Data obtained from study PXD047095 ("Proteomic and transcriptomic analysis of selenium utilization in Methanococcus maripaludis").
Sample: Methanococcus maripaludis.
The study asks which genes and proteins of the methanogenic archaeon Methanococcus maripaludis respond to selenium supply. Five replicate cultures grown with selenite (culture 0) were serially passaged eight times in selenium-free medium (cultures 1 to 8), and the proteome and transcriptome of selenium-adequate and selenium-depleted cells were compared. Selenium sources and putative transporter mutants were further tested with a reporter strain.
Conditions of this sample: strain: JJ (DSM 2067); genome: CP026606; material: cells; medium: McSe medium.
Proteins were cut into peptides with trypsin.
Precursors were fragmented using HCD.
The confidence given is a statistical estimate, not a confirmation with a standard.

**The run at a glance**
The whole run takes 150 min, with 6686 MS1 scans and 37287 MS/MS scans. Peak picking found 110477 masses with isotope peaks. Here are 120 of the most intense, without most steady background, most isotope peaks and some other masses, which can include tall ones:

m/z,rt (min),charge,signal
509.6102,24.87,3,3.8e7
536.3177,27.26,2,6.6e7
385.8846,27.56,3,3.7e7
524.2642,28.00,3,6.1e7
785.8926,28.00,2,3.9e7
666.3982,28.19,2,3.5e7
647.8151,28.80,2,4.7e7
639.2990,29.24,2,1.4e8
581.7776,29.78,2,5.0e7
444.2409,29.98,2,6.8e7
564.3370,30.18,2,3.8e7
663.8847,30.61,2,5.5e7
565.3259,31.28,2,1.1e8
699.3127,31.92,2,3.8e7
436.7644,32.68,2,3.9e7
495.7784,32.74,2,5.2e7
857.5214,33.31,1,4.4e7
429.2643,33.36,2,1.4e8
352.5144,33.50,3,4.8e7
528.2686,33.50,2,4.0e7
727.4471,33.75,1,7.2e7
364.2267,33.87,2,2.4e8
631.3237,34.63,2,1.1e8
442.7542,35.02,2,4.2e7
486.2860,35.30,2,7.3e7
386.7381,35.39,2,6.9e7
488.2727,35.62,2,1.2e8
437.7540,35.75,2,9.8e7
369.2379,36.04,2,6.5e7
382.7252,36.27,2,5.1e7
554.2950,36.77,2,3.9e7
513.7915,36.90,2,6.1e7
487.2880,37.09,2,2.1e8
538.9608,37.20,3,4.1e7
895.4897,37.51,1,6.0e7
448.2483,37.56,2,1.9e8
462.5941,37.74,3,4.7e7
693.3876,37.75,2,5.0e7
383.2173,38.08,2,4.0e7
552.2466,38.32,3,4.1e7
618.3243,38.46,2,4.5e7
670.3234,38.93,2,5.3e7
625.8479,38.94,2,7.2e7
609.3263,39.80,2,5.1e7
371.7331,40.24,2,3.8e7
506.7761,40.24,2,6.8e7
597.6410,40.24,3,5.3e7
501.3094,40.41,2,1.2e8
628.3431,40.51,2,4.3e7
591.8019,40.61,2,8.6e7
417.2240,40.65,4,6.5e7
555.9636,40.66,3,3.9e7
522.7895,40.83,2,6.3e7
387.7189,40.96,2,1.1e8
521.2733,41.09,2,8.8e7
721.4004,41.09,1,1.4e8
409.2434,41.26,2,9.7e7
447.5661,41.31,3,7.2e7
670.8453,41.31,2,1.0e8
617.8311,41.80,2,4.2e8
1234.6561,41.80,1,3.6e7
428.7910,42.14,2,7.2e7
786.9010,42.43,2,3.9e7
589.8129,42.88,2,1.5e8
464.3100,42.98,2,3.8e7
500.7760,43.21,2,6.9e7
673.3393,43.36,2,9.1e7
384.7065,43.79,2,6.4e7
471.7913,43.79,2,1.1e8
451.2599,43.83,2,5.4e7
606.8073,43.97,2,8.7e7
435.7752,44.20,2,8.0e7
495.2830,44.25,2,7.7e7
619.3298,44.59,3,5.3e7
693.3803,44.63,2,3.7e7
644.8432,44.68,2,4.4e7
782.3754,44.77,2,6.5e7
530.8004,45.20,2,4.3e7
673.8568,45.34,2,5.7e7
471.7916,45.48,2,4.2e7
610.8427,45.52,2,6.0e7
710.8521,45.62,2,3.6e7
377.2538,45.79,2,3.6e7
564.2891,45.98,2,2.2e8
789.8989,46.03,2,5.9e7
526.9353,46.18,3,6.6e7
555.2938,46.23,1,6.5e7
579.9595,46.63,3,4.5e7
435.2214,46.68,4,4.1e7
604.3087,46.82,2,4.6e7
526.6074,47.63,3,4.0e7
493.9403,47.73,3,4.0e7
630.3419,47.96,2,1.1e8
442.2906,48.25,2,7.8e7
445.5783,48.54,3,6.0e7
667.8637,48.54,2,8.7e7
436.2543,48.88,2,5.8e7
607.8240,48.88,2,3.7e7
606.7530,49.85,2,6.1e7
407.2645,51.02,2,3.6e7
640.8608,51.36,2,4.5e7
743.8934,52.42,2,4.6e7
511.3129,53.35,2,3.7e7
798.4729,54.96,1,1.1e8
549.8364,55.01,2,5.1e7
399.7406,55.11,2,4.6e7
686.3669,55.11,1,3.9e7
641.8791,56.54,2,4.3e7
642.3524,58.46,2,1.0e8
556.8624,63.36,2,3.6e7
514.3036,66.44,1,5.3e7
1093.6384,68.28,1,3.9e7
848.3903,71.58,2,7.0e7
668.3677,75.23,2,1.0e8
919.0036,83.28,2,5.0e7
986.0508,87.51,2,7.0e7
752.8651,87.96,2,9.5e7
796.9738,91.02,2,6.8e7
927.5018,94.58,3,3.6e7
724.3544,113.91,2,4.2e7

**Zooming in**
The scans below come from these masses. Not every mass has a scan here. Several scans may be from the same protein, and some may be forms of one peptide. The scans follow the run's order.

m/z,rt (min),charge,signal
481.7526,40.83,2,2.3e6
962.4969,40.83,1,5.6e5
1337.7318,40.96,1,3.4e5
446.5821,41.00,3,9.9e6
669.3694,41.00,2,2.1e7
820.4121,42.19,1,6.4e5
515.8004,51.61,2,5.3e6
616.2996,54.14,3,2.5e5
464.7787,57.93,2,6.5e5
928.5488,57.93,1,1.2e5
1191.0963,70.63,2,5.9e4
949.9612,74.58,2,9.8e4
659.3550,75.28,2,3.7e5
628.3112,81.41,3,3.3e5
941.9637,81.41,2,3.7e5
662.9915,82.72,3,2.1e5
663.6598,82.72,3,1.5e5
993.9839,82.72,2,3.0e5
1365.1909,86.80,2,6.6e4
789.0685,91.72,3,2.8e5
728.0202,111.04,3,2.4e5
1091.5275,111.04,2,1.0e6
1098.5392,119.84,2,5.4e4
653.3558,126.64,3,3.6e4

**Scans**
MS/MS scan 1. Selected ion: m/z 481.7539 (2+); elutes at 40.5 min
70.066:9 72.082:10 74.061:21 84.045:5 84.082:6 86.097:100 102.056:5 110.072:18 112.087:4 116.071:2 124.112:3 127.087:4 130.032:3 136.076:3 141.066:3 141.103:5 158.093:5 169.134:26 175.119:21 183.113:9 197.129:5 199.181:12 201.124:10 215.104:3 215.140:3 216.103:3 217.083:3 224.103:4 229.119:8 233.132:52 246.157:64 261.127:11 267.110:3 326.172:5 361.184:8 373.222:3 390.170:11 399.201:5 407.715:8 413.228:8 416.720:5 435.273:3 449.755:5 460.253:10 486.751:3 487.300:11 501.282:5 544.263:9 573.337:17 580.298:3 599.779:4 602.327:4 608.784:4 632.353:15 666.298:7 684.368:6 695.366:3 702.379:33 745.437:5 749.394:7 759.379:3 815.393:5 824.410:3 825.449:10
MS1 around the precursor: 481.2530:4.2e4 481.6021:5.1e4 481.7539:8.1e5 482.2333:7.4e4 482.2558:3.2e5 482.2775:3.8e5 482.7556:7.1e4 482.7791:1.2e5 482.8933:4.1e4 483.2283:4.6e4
Best hit: M[Oxidation]IEIVDAR
Match probability: 0.99
Protein: DNA-directed RNA polymerase subunit Rpo1C (rpo1C, Q6LXI7)
Fragment assignments: 86.097 immonium L/I, 246.157 y2, 233.132 a2, 702.379 y6, 175.119 y1, 573.337 y5, 390.170 b3, 261.127 b2, 460.253 y4, 72.082 immonium V, 361.184 y3, 684.368 y6-H2O, 197.129 b2-CH4SO, 102.056 immonium E, 84.045 immonium E-H2O, 326.172 b3-CH4SO, 158.093 y1-NH3, 449.755 p-CH4SO++, 602.327 b5, 112.087 immonium R-NH3, 215.104 internal-VD

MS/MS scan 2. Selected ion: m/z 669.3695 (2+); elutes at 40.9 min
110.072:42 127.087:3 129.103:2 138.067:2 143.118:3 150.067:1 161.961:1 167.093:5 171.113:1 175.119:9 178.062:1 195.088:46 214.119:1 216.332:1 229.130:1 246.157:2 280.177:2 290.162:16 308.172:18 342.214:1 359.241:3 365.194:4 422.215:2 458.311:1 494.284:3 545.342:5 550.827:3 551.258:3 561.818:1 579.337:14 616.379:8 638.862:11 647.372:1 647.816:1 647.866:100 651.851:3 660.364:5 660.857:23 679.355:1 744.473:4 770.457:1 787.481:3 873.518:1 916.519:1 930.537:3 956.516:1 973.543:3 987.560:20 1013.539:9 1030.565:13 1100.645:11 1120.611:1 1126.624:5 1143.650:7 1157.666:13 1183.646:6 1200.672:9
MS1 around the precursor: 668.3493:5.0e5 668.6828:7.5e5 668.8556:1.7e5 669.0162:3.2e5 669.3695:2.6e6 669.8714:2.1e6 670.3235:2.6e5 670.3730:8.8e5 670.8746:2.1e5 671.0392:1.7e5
Best hit: HGIGGEK[Carbamyl]ASVLAR
Match probability: 0.90
Protein: DNA-directed RNA polymerase subunit Rpo1C (rpo1C, Q6LXI7)
Fragment assignments: 195.088 b2, 110.072 immonium H, 660.857 p-NH3++, 308.172 b3, 290.162 b3-H2O, 1030.565 y10, 175.119 y1, 1200.672 y12, 1013.539 y10-NH3, 616.379 y6, 1143.650 y11, 1183.646 y12-NH3, 167.093 a2, 660.364 p-H2O++, 545.342 y5, 1126.624 y11-NH3, 365.194 b4, 143.118 internal-GI-CO, 551.258 b6, 787.481 y7, 359.241 y3, 973.543 y9, 280.177 a3, 246.157 y2, 422.215 b5, 956.516 y9-NH3, 458.311 y4, 229.130 y2-NH3, 770.457 y7-NH3, 342.214 y3-NH3, 171.113 internal-GI, 916.519 y8

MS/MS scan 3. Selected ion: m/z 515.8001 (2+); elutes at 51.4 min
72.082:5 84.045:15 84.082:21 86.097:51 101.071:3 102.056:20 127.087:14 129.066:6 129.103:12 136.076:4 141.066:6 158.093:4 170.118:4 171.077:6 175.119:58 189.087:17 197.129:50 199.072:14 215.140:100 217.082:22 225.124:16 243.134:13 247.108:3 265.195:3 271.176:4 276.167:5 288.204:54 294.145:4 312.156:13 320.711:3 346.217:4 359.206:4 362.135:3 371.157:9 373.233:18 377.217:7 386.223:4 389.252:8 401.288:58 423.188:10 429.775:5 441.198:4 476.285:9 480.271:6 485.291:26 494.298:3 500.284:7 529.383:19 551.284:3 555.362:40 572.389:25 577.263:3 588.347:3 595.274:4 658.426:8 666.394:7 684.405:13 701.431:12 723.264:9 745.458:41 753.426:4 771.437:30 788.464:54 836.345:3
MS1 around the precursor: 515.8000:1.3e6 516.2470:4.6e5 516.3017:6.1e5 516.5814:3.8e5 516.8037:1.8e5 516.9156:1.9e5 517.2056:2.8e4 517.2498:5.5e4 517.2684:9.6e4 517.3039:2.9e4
Best hit: no reliable match

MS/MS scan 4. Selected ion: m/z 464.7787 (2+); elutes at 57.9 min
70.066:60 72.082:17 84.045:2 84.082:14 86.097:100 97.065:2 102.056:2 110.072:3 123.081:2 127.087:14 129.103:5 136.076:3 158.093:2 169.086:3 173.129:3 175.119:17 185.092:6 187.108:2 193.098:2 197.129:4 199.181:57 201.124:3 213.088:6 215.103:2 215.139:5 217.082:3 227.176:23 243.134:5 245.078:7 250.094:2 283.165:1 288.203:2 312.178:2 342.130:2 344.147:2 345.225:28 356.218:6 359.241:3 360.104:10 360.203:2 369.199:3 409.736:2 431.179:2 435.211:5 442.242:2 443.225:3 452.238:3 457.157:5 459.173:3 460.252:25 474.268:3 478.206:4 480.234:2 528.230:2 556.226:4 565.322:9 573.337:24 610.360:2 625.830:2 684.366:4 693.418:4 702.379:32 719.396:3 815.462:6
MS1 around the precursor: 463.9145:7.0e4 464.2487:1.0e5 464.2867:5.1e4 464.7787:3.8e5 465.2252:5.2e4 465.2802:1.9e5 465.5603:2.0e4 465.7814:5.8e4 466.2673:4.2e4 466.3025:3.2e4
Best hit: LLEIDGIR
Match probability: 0.99
Protein: Putative methanogenesis marker 13 metalloprotein (HNP85_000006, A0A7J9S479)
Fragment assignments: 86.097 immonium L/I, 199.181 a2, 702.379 y6, 345.225 y3, 460.252 y4, 573.337 y5, 227.176 b2, 175.119 y1, 356.218 b3, 815.462 y7, 215.139 internal-LE-CO, 243.134 internal-LE, 684.366 y6-H2O, 443.225 y4-NH3, 288.203 y2, 102.056 immonium E, 84.045 immonium E-H2O, 158.093 y1-NH3, 442.242 y4-H2O

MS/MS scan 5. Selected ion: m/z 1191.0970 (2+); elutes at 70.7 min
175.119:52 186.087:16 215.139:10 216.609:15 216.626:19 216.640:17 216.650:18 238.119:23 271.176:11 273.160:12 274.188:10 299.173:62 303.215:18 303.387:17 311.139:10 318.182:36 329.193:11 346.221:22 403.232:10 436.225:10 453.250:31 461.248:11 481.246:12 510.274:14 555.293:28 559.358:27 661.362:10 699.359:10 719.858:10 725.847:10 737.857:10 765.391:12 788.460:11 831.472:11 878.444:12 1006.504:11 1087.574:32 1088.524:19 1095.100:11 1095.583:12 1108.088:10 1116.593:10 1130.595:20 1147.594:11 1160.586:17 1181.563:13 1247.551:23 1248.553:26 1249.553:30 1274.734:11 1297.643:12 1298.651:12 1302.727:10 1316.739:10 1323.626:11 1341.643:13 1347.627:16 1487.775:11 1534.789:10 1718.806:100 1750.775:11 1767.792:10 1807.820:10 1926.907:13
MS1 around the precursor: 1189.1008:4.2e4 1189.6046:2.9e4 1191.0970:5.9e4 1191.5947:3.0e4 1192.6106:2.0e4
Best hit: NAIIYEM[Oxidation]DATLGNQGLTVDK[Carbamyl]R
Match probability: 0.40
Runners-up: something unlisted, 0.60
Protein: DNA-directed RNA polymerase subunit Rpo1C (rpo1C, Q6LXI7), if the peptide is right
Fragment assignments: 299.173 b3, 175.119 y1, 346.221 y2, 1130.595 y10, 186.087 b2, 329.193 y2-NH3, 461.248 y3, 831.472 y7, 271.176 a3, 661.362 y5

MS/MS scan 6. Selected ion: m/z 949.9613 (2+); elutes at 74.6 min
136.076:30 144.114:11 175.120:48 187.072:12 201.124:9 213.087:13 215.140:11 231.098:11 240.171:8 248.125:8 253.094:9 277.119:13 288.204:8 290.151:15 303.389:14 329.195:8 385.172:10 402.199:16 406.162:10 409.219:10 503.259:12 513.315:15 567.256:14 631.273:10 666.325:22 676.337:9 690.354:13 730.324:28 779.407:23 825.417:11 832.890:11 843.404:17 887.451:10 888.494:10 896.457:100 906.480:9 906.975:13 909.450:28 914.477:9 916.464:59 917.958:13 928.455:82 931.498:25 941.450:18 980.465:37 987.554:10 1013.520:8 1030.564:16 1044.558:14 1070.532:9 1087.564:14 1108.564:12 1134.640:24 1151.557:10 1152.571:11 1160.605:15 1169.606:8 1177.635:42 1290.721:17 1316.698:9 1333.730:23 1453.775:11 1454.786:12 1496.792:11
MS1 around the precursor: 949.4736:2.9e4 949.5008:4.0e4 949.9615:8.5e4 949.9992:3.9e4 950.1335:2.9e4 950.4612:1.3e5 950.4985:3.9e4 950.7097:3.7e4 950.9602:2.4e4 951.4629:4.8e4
Best hit: AAFEETVK[Carbamyl]HLYSASM[Oxidation]R
Match probability: 0.70
Runners-up: something unlisted, 0.30
Protein: DNA-directed RNA polymerase subunit Rpo1C (rpo1C, Q6LXI7), if the peptide is right
Fragment assignments: 916.464 y8-CH4SO, 175.120 y1, 980.465 y8, 136.076 immonium Y, 730.324 y6, 779.407 y7-CH4SO, 666.325 y6-CH4SO, 941.450 p-NH3++, 843.404 y7, 290.151 b3, 567.256 y5, 1087.564 y9-CH4SO, 917.958 p-CH4SO++, 503.259 y5-CH4SO, 1152.571 b10-NH3, 1151.557 y9, 631.273 b6-H2O, 406.162 internal-FEE, 1169.606 b10

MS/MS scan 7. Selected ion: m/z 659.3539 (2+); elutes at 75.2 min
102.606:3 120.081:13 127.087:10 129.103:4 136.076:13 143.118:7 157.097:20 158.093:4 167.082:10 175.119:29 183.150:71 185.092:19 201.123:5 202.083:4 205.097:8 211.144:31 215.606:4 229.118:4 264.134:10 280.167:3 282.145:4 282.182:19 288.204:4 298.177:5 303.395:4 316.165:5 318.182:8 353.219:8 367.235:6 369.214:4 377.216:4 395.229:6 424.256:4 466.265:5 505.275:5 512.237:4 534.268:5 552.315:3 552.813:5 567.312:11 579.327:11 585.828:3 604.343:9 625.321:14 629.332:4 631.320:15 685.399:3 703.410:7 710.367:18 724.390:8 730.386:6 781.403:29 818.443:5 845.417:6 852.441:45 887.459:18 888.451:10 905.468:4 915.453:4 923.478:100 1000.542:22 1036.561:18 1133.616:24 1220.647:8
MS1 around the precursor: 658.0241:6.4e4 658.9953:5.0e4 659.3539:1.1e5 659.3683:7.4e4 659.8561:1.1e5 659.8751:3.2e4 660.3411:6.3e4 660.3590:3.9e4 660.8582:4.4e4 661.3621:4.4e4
Best hit: PSPIAAAMYQLR
Match probability: 0.99
Protein: Putative methanogenesis marker 13 metalloprotein (HNP85_000006, A0A7J9S479)
Fragment assignments: 923.478 y8, 183.150 internal-PI-CO, 852.441 y7, 211.144 internal-PI, 781.403 y6, 175.119 y1, 1133.616 y10, 157.097 a2, 185.092 b2, 282.182 internal-PIA, 1036.561 y9, 710.367 y5, 136.076 immonium Y, 579.327 y4, 567.312 y10++, 167.082 b2-H2O, 264.134 b3-H2O, 353.219 internal-PIAA, 1220.647 y11, 367.235 a4, 395.229 b4, 298.177 internal-SPI, 466.265 b5, 424.256 internal-PIAAA, 369.214 internal-SPIA, 158.093 y1-NH3, 282.145 b3, 288.204 y2, 377.216 b4-H2O, 280.167 internal-SPI-H2O

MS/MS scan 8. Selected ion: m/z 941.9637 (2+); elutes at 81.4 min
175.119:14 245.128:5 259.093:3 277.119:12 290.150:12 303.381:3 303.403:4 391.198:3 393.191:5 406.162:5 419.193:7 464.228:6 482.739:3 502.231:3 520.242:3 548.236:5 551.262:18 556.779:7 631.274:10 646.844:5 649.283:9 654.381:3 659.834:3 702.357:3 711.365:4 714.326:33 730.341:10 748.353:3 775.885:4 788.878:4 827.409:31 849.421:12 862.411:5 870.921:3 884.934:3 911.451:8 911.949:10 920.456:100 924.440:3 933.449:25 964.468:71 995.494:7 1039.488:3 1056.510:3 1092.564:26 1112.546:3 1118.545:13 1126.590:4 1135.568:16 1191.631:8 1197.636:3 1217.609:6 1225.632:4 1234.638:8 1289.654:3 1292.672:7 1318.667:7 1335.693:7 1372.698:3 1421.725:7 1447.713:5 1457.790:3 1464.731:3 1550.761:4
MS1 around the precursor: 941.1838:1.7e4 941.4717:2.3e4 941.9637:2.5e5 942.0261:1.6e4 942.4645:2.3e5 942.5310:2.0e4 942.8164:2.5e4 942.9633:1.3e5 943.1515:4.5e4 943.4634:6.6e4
Best hit: AAFEETVK[Carbamyl]HLYSASMR
Match probability: 0.90
Protein: DNA-directed RNA polymerase subunit Rpo1C (rpo1C, Q6LXI7)
Fragment assignments: 964.468 y8, 714.326 y6, 827.409 y7, 933.449 p-NH3++, 551.262 y5, 1135.568 y9, 175.119 y1, 1118.545 y9-NH3, 290.150 b3, 277.119 internal-FE, 631.274 b6-H2O, 730.341 b7-H2O, 649.283 b6, 1234.638 y10, 1318.667 y11-NH3, 419.193 b4, 1335.693 y11, 1217.609 y10-NH3, 464.228 y4, 406.162 internal-FEE, 862.411 y14-NH3++, 1447.713 y12-NH3, 393.191 y3, 548.236 b5, 788.878 y13-NH3++, 870.921 y14++, 482.739 y8++, 391.198 a4, 1056.510 b9, 748.353 b7, 1464.731 y12, 259.093 internal-EE, 1039.488 b9-NH3, 520.242 b9-NH3++, 659.834 y11-NH3++

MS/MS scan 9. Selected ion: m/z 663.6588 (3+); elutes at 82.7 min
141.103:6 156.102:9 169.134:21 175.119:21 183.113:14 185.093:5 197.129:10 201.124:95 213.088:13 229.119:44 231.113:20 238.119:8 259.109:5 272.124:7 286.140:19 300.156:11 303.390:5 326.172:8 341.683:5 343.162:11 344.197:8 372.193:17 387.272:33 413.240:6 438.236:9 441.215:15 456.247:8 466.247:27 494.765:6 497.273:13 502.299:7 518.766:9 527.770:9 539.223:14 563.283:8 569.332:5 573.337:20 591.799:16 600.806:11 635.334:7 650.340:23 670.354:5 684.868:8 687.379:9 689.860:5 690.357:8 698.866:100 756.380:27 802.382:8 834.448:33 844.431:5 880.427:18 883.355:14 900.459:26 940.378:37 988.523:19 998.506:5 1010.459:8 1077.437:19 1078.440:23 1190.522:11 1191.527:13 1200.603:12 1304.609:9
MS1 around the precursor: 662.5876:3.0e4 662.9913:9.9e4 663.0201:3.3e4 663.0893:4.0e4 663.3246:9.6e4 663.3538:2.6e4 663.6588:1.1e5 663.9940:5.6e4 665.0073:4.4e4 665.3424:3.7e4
Best hit: DIGVDAIILHGPSGC[Carbamidomethyl]C[Carbamidomethyl]FR picked at isotope +2
Match probability: 0.90
Protein: Putative methanogenesis marker 13 metalloprotein (HNP85_000006, A0A7J9S479)
Fragment assignments: 201.124 a2, 229.119 b2, 940.378 y8, 1078.440 y9 M+1, 175.119 y1, 1077.437 y9, 286.140 b3, 883.355 y7, 539.223 y9++, 1191.527 y10 M+1, 1190.522 y10, 300.156 internal-DAI, 343.162 internal-GVDA, 272.124 internal-GVD, 413.240 internal-DAII

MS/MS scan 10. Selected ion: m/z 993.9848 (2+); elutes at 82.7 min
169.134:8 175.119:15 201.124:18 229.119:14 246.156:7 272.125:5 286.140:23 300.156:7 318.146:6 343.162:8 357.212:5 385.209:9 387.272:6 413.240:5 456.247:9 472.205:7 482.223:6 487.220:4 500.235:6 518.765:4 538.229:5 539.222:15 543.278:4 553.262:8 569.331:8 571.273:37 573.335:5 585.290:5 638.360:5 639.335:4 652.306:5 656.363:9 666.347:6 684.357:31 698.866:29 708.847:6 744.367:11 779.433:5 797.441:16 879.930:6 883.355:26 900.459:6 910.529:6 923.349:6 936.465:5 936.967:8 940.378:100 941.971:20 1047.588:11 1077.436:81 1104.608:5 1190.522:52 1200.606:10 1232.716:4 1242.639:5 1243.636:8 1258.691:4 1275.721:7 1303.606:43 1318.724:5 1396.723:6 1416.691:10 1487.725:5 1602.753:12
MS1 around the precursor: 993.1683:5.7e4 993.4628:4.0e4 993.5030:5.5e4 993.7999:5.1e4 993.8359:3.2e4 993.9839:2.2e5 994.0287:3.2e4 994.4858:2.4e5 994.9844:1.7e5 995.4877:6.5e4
Best hit: DIGVDAIILHGPSGC[Carbamidomethyl]C[Carbamidomethyl]FR
Match probability: 0.99
Protein: Putative methanogenesis marker 13 metalloprotein (HNP85_000006, A0A7J9S479)
Fragment assignments: 940.378 y8, 1077.436 y9, 1190.522 y10, 1303.606 y11, 571.273 b6, 684.357 b7, 883.355 y7, 286.140 b3, 201.124 a2, 797.441 b8, 539.222 y9++, 175.119 y1, 229.119 b2, 1602.753 y14, 1047.588 b10, 744.367 y13++, 1416.691 y12, 656.363 a7, 385.209 b4, 553.262 b6-H2O, 936.967 y17++ M+1, 343.162 internal-GVDA, 300.156 internal-DAI, 910.529 b9, 482.223 y3, 879.930 y16++, 708.847 y12++, 500.235 b5, 666.347 b7-H2O, 923.349 y8-NH3, 413.240 internal-DAII, 936.465 y17++, 1487.725 y13, 357.212 a4, 1104.608 b11, 272.125 internal-GVD, 652.306 y11++, 779.433 b8-H2O, 543.278 a6

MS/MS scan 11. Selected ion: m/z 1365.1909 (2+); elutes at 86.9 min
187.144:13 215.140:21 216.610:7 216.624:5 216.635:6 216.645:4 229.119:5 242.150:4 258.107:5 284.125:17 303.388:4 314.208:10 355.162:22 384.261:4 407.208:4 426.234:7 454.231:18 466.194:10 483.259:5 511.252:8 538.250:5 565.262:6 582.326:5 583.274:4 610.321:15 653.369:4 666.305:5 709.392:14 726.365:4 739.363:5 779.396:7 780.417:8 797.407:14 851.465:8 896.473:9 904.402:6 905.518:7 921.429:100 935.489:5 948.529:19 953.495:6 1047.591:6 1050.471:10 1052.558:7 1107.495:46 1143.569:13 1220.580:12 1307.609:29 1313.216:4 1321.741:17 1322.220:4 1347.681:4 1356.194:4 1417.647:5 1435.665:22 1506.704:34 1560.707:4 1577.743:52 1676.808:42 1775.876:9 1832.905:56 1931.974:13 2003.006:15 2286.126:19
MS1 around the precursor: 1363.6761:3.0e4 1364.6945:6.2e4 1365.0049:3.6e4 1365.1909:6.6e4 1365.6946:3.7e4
Best hit: TLVEPGEAVGVVAAQSIGEPGTQMTMR picked at isotope +1
Match probability: 0.99
Protein: DNA-directed RNA polymerase subunit Rpo1C (rpo1C, Q6LXI7)
Fragment assignments: 921.429 y8, 1832.905 y18, 1577.743 y15, 1107.495 y10, 1676.808 y16, 1506.704 y14, 1307.609 y12, 355.162 internal-PGEA, 1435.665 y13, 215.140 b2, 2286.126 y23, 454.231 internal-PGEAV, 284.125 internal-EPG, 2003.006 y20, 797.407 b8, 187.144 a2, 1143.569 y23++, 1931.974 y19, 1220.580 y11, 314.208 b3, 1050.471 y9, 896.473 b9, 1775.876 y17, 511.252 internal-PGEAVG, 1052.558 b11, 779.396 b8-H2O, 953.495 b10, 904.402 y8-NH3, 666.305 y5, 229.119 internal-VE, 935.489 b10-H2O, 258.107 internal-GEA, 538.250 y4, 1417.647 y13-H2O, 1560.707 y15-NH3, 726.365 b7, 407.208 y3, 242.150 internal-VAA

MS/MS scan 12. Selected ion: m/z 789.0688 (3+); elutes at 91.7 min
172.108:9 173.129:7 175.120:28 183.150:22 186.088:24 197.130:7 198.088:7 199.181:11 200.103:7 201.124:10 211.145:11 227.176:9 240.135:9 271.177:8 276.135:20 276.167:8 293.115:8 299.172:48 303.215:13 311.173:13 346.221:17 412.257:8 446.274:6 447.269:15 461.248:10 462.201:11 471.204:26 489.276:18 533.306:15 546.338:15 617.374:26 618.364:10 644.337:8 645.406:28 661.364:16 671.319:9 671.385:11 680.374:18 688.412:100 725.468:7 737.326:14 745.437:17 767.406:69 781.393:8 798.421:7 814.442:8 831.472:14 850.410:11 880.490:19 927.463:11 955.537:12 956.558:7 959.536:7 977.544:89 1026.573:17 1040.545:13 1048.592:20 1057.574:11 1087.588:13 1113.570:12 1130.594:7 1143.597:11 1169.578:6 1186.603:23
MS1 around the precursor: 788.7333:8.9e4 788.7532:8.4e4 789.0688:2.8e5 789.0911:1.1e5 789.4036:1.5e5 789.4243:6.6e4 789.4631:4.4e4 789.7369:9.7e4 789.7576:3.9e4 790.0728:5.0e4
Best hit: NAIIYEMDATLGNQGLTVDK[Carbamyl]R
Match probability: 0.85
Runners-up: something unlisted, 0.15
Protein: DNA-directed RNA polymerase subunit Rpo1C (rpo1C, Q6LXI7)
Fragment assignments: 299.172 b3, 175.120 y1, 186.088 b2, 346.221 y2, 661.364 y5, 831.472 y7, 1113.570 y10-NH3, 461.248 y3, 271.177 a3, 412.257 b4, 644.337 y5-NH3, 814.442 y7-NH3, 1130.594 y10, 959.536 y8

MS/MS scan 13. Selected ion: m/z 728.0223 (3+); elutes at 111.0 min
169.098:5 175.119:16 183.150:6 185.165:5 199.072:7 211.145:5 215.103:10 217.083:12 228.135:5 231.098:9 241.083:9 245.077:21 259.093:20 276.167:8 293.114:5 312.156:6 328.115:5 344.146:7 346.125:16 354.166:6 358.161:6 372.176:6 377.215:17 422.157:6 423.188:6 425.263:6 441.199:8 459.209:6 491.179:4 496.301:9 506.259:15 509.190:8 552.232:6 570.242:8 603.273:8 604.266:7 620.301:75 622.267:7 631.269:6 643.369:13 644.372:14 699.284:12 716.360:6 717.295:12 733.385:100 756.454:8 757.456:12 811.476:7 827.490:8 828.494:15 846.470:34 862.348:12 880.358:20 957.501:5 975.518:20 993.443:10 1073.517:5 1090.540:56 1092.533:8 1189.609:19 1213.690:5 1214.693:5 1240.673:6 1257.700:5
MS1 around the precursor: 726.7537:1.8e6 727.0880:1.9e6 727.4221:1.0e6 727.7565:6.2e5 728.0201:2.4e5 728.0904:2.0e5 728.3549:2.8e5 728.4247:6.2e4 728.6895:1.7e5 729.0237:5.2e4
Best hit: EEISEEYLVDEIINETTR
Match probability: 0.99
Protein: a variant or close relative of DNA-directed RNA polymerase subunit Rpo1C (rpo1C, Q6LXI7)
Fragment assignments: 733.385 y6, 620.301 y5, 1090.540 y9, 846.470 y7, 245.077 internal-DE, 259.093 b2, 880.358 b7, 975.518 y8, 1189.609 y10, 377.215 y3, 346.125 internal-SEE, 175.119 y1, 506.259 y4, 717.295 b6, 217.083 internal-SE, 862.348 b7-H2O, 699.284 b6-H2O, 993.443 b8, 215.103 internal-VD, 231.098 a2, 241.083 b2-H2O, 509.190 internal-SEEY, 603.273 y5-NH3, 276.167 y2, 441.199 b4-H2O, 570.242 b5-H2O, 199.072 internal-SE-H2O, 344.146 internal-VDE, 716.360 y6-NH3, 422.157 internal-EEY, 358.161 internal-DEI, 354.166 b3-H2O, 372.176 b3, 459.209 b4, 1073.517 y9-NH3, 328.115 internal-SEE-H2O, 228.135 internal-IN, 293.114 internal-EY, 957.501 y8-H2O

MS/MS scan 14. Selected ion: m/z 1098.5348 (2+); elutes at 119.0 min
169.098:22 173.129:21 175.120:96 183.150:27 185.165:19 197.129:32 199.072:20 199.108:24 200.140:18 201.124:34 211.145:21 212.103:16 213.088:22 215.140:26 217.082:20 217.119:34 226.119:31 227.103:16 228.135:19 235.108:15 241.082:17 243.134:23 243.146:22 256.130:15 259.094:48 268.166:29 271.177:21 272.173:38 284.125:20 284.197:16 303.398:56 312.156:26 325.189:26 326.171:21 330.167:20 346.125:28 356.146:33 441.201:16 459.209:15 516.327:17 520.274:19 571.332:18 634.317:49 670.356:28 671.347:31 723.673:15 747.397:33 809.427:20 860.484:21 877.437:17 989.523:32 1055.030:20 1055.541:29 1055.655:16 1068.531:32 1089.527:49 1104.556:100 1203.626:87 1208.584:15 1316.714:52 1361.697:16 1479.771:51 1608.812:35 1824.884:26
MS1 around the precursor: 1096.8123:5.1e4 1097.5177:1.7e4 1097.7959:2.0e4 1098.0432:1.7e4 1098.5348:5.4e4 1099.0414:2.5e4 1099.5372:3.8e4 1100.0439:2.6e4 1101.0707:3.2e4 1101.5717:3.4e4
Relative to scan 13, this peptide measures about 14.01 Da heavier. Recurring here: that scan's b2, b4 and y1. Moved by the same mass: scan 13's y4 to 520.274, y5 to 634.317, y6 to 747.397, y7 to 860.484, y8 to 989.523.
Best hit: EEISEEYLVDEIINE[Methyl]TTR
Match probability: 0.85
Runners-up: something unlisted, 0.15
Protein: a variant or close relative of DNA-directed RNA polymerase subunit Rpo1C (rpo1C, Q6LXI7)
Fragment assignments: 1104.556 y9, 175.120 y1, 1203.626 y10, 1316.714 y11, 1479.771 y12, 1089.527 p-H2O++, 634.317 y5, 259.094 b2, 1608.812 y13, 201.124 internal-IS, 747.397 y6, 989.523 y8, 346.125 internal-SEE, 215.140 internal-EI-CO, 1824.884 y15, 312.156 internal-EIS-H2O, 243.134 internal-EI, 173.129 internal-IS-CO, 860.484 y7, 199.072 internal-SE-H2O, 330.167 internal-EIS, 217.082 internal-SE, 520.274 y4, 228.135 internal-IN, 200.140 internal-IN-CO, 241.082 b2-H2O, 441.201 b4-H2O, 459.209 b4

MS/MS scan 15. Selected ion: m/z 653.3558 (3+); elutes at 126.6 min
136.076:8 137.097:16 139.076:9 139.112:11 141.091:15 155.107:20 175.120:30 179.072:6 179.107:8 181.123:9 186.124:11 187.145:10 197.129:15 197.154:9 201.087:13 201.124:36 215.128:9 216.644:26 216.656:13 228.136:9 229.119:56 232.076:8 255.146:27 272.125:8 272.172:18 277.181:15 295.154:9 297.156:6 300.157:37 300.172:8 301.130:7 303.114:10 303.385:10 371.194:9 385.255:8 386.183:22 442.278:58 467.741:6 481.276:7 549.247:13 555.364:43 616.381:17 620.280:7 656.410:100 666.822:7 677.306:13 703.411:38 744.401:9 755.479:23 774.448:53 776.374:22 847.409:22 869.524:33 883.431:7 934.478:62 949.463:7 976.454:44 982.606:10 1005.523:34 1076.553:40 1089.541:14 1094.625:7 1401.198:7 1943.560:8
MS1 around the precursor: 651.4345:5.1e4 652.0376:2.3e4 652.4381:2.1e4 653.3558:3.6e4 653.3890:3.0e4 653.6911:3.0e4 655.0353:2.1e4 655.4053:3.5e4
Best hit: TFHYAGVAELNVTLGLPR
Match probability: 0.99
Protein: DNA-directed RNA polymerase subunit Rpo1C (rpo1C, Q6LXI7)
Fragment assignments: 656.410 y6, 442.278 y4, 976.454 b9, 555.364 y5, 300.157 internal-VAE, 201.124 internal-VT, 869.524 y8, 175.120 y1, 255.146 y2-NH3, 755.479 y7, 386.183 b3, 847.409 b8, 776.374 b7, 272.172 y2, 1089.541 b10, 549.247 b4, 677.306 b6, 201.087 internal-AE, 982.606 y9, 228.136 internal-LN, 136.076 immonium Y, 385.255 y3, 620.280 b5, 301.130 internal-HY, 1094.625 y10-NH3

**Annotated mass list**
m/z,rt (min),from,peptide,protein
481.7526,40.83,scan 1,M[Oxidation]IEIVDAR,rpo1C
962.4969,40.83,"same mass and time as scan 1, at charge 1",M[Oxidation]IEIVDAR,rpo1C
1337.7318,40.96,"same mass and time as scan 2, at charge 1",HGIGGEK[Carbamyl]ASVLAR,rpo1C
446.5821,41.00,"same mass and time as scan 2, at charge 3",HGIGGEK[Carbamyl]ASVLAR,rpo1C
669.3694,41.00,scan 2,HGIGGEK[Carbamyl]ASVLAR,rpo1C
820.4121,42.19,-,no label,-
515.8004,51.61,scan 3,no label,-
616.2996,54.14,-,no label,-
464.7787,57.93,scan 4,LLEIDGIR,Putative methanogenesis marker 13 metalloprotein (A0A7J9S479)
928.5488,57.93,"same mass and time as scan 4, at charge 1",LLEIDGIR,Putative methanogenesis marker 13 metalloprotein (A0A7J9S479)
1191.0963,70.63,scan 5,NAIIYEM[Oxidation]DATLGNQGLTVDK[Carbamyl]R (only a guess),"rpo1C, if the peptide is right"
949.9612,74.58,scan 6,AAFEETVK[Carbamyl]HLYSASM[Oxidation]R (uncertain),"rpo1C, if the peptide is right"
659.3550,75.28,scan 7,PSPIAAAMYQLR,Putative methanogenesis marker 13 metalloprotein (A0A7J9S479)
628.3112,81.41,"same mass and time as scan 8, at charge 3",AAFEETVK[Carbamyl]HLYSASMR,rpo1C
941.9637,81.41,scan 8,AAFEETVK[Carbamyl]HLYSASMR,rpo1C
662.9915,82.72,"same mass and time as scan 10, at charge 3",DIGVDAIILHGPSGC[Carbamidomethyl]C[Carbamidomethyl]FR,Putative methanogenesis marker 13 metalloprotein (A0A7J9S479)
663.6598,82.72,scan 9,DIGVDAIILHGPSGC[Carbamidomethyl]C[Carbamidomethyl]FR picked at isotope +2,Putative methanogenesis marker 13 metalloprotein (A0A7J9S479)
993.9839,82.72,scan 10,DIGVDAIILHGPSGC[Carbamidomethyl]C[Carbamidomethyl]FR,Putative methanogenesis marker 13 metalloprotein (A0A7J9S479)
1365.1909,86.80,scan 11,TLVEPGEAVGVVAAQSIGEPGTQMTMR picked at isotope +1,rpo1C
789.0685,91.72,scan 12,NAIIYEMDATLGNQGLTVDK[Carbamyl]R,rpo1C
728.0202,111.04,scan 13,EEISEEYLVDEIINETTR,a variant or close relative of rpo1C
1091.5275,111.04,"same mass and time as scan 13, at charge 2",EEISEEYLVDEIINETTR,a variant or close relative of rpo1C
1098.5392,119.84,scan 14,EEISEEYLVDEIINE[Methyl]TTR,a variant or close relative of rpo1C
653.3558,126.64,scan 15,TFHYAGVAELNVTLGLPR,rpo1C

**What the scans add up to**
- Scans 1, 2, 8, 11, 12, 13, 14 and 15: 7 peptides of DNA-directed RNA polymerase subunit Rpo1C (rpo1C, Q6LXI7) or of its close relatives. Scans 5 and 6 may belong here too.
- Scans 4, 7, 9 and 10: 3 peptides of Putative methanogenesis marker 13 metalloprotein (HNP85_000006, A0A7J9S479). These scans cover residues 7-36 and 40-47 of its 366 residues.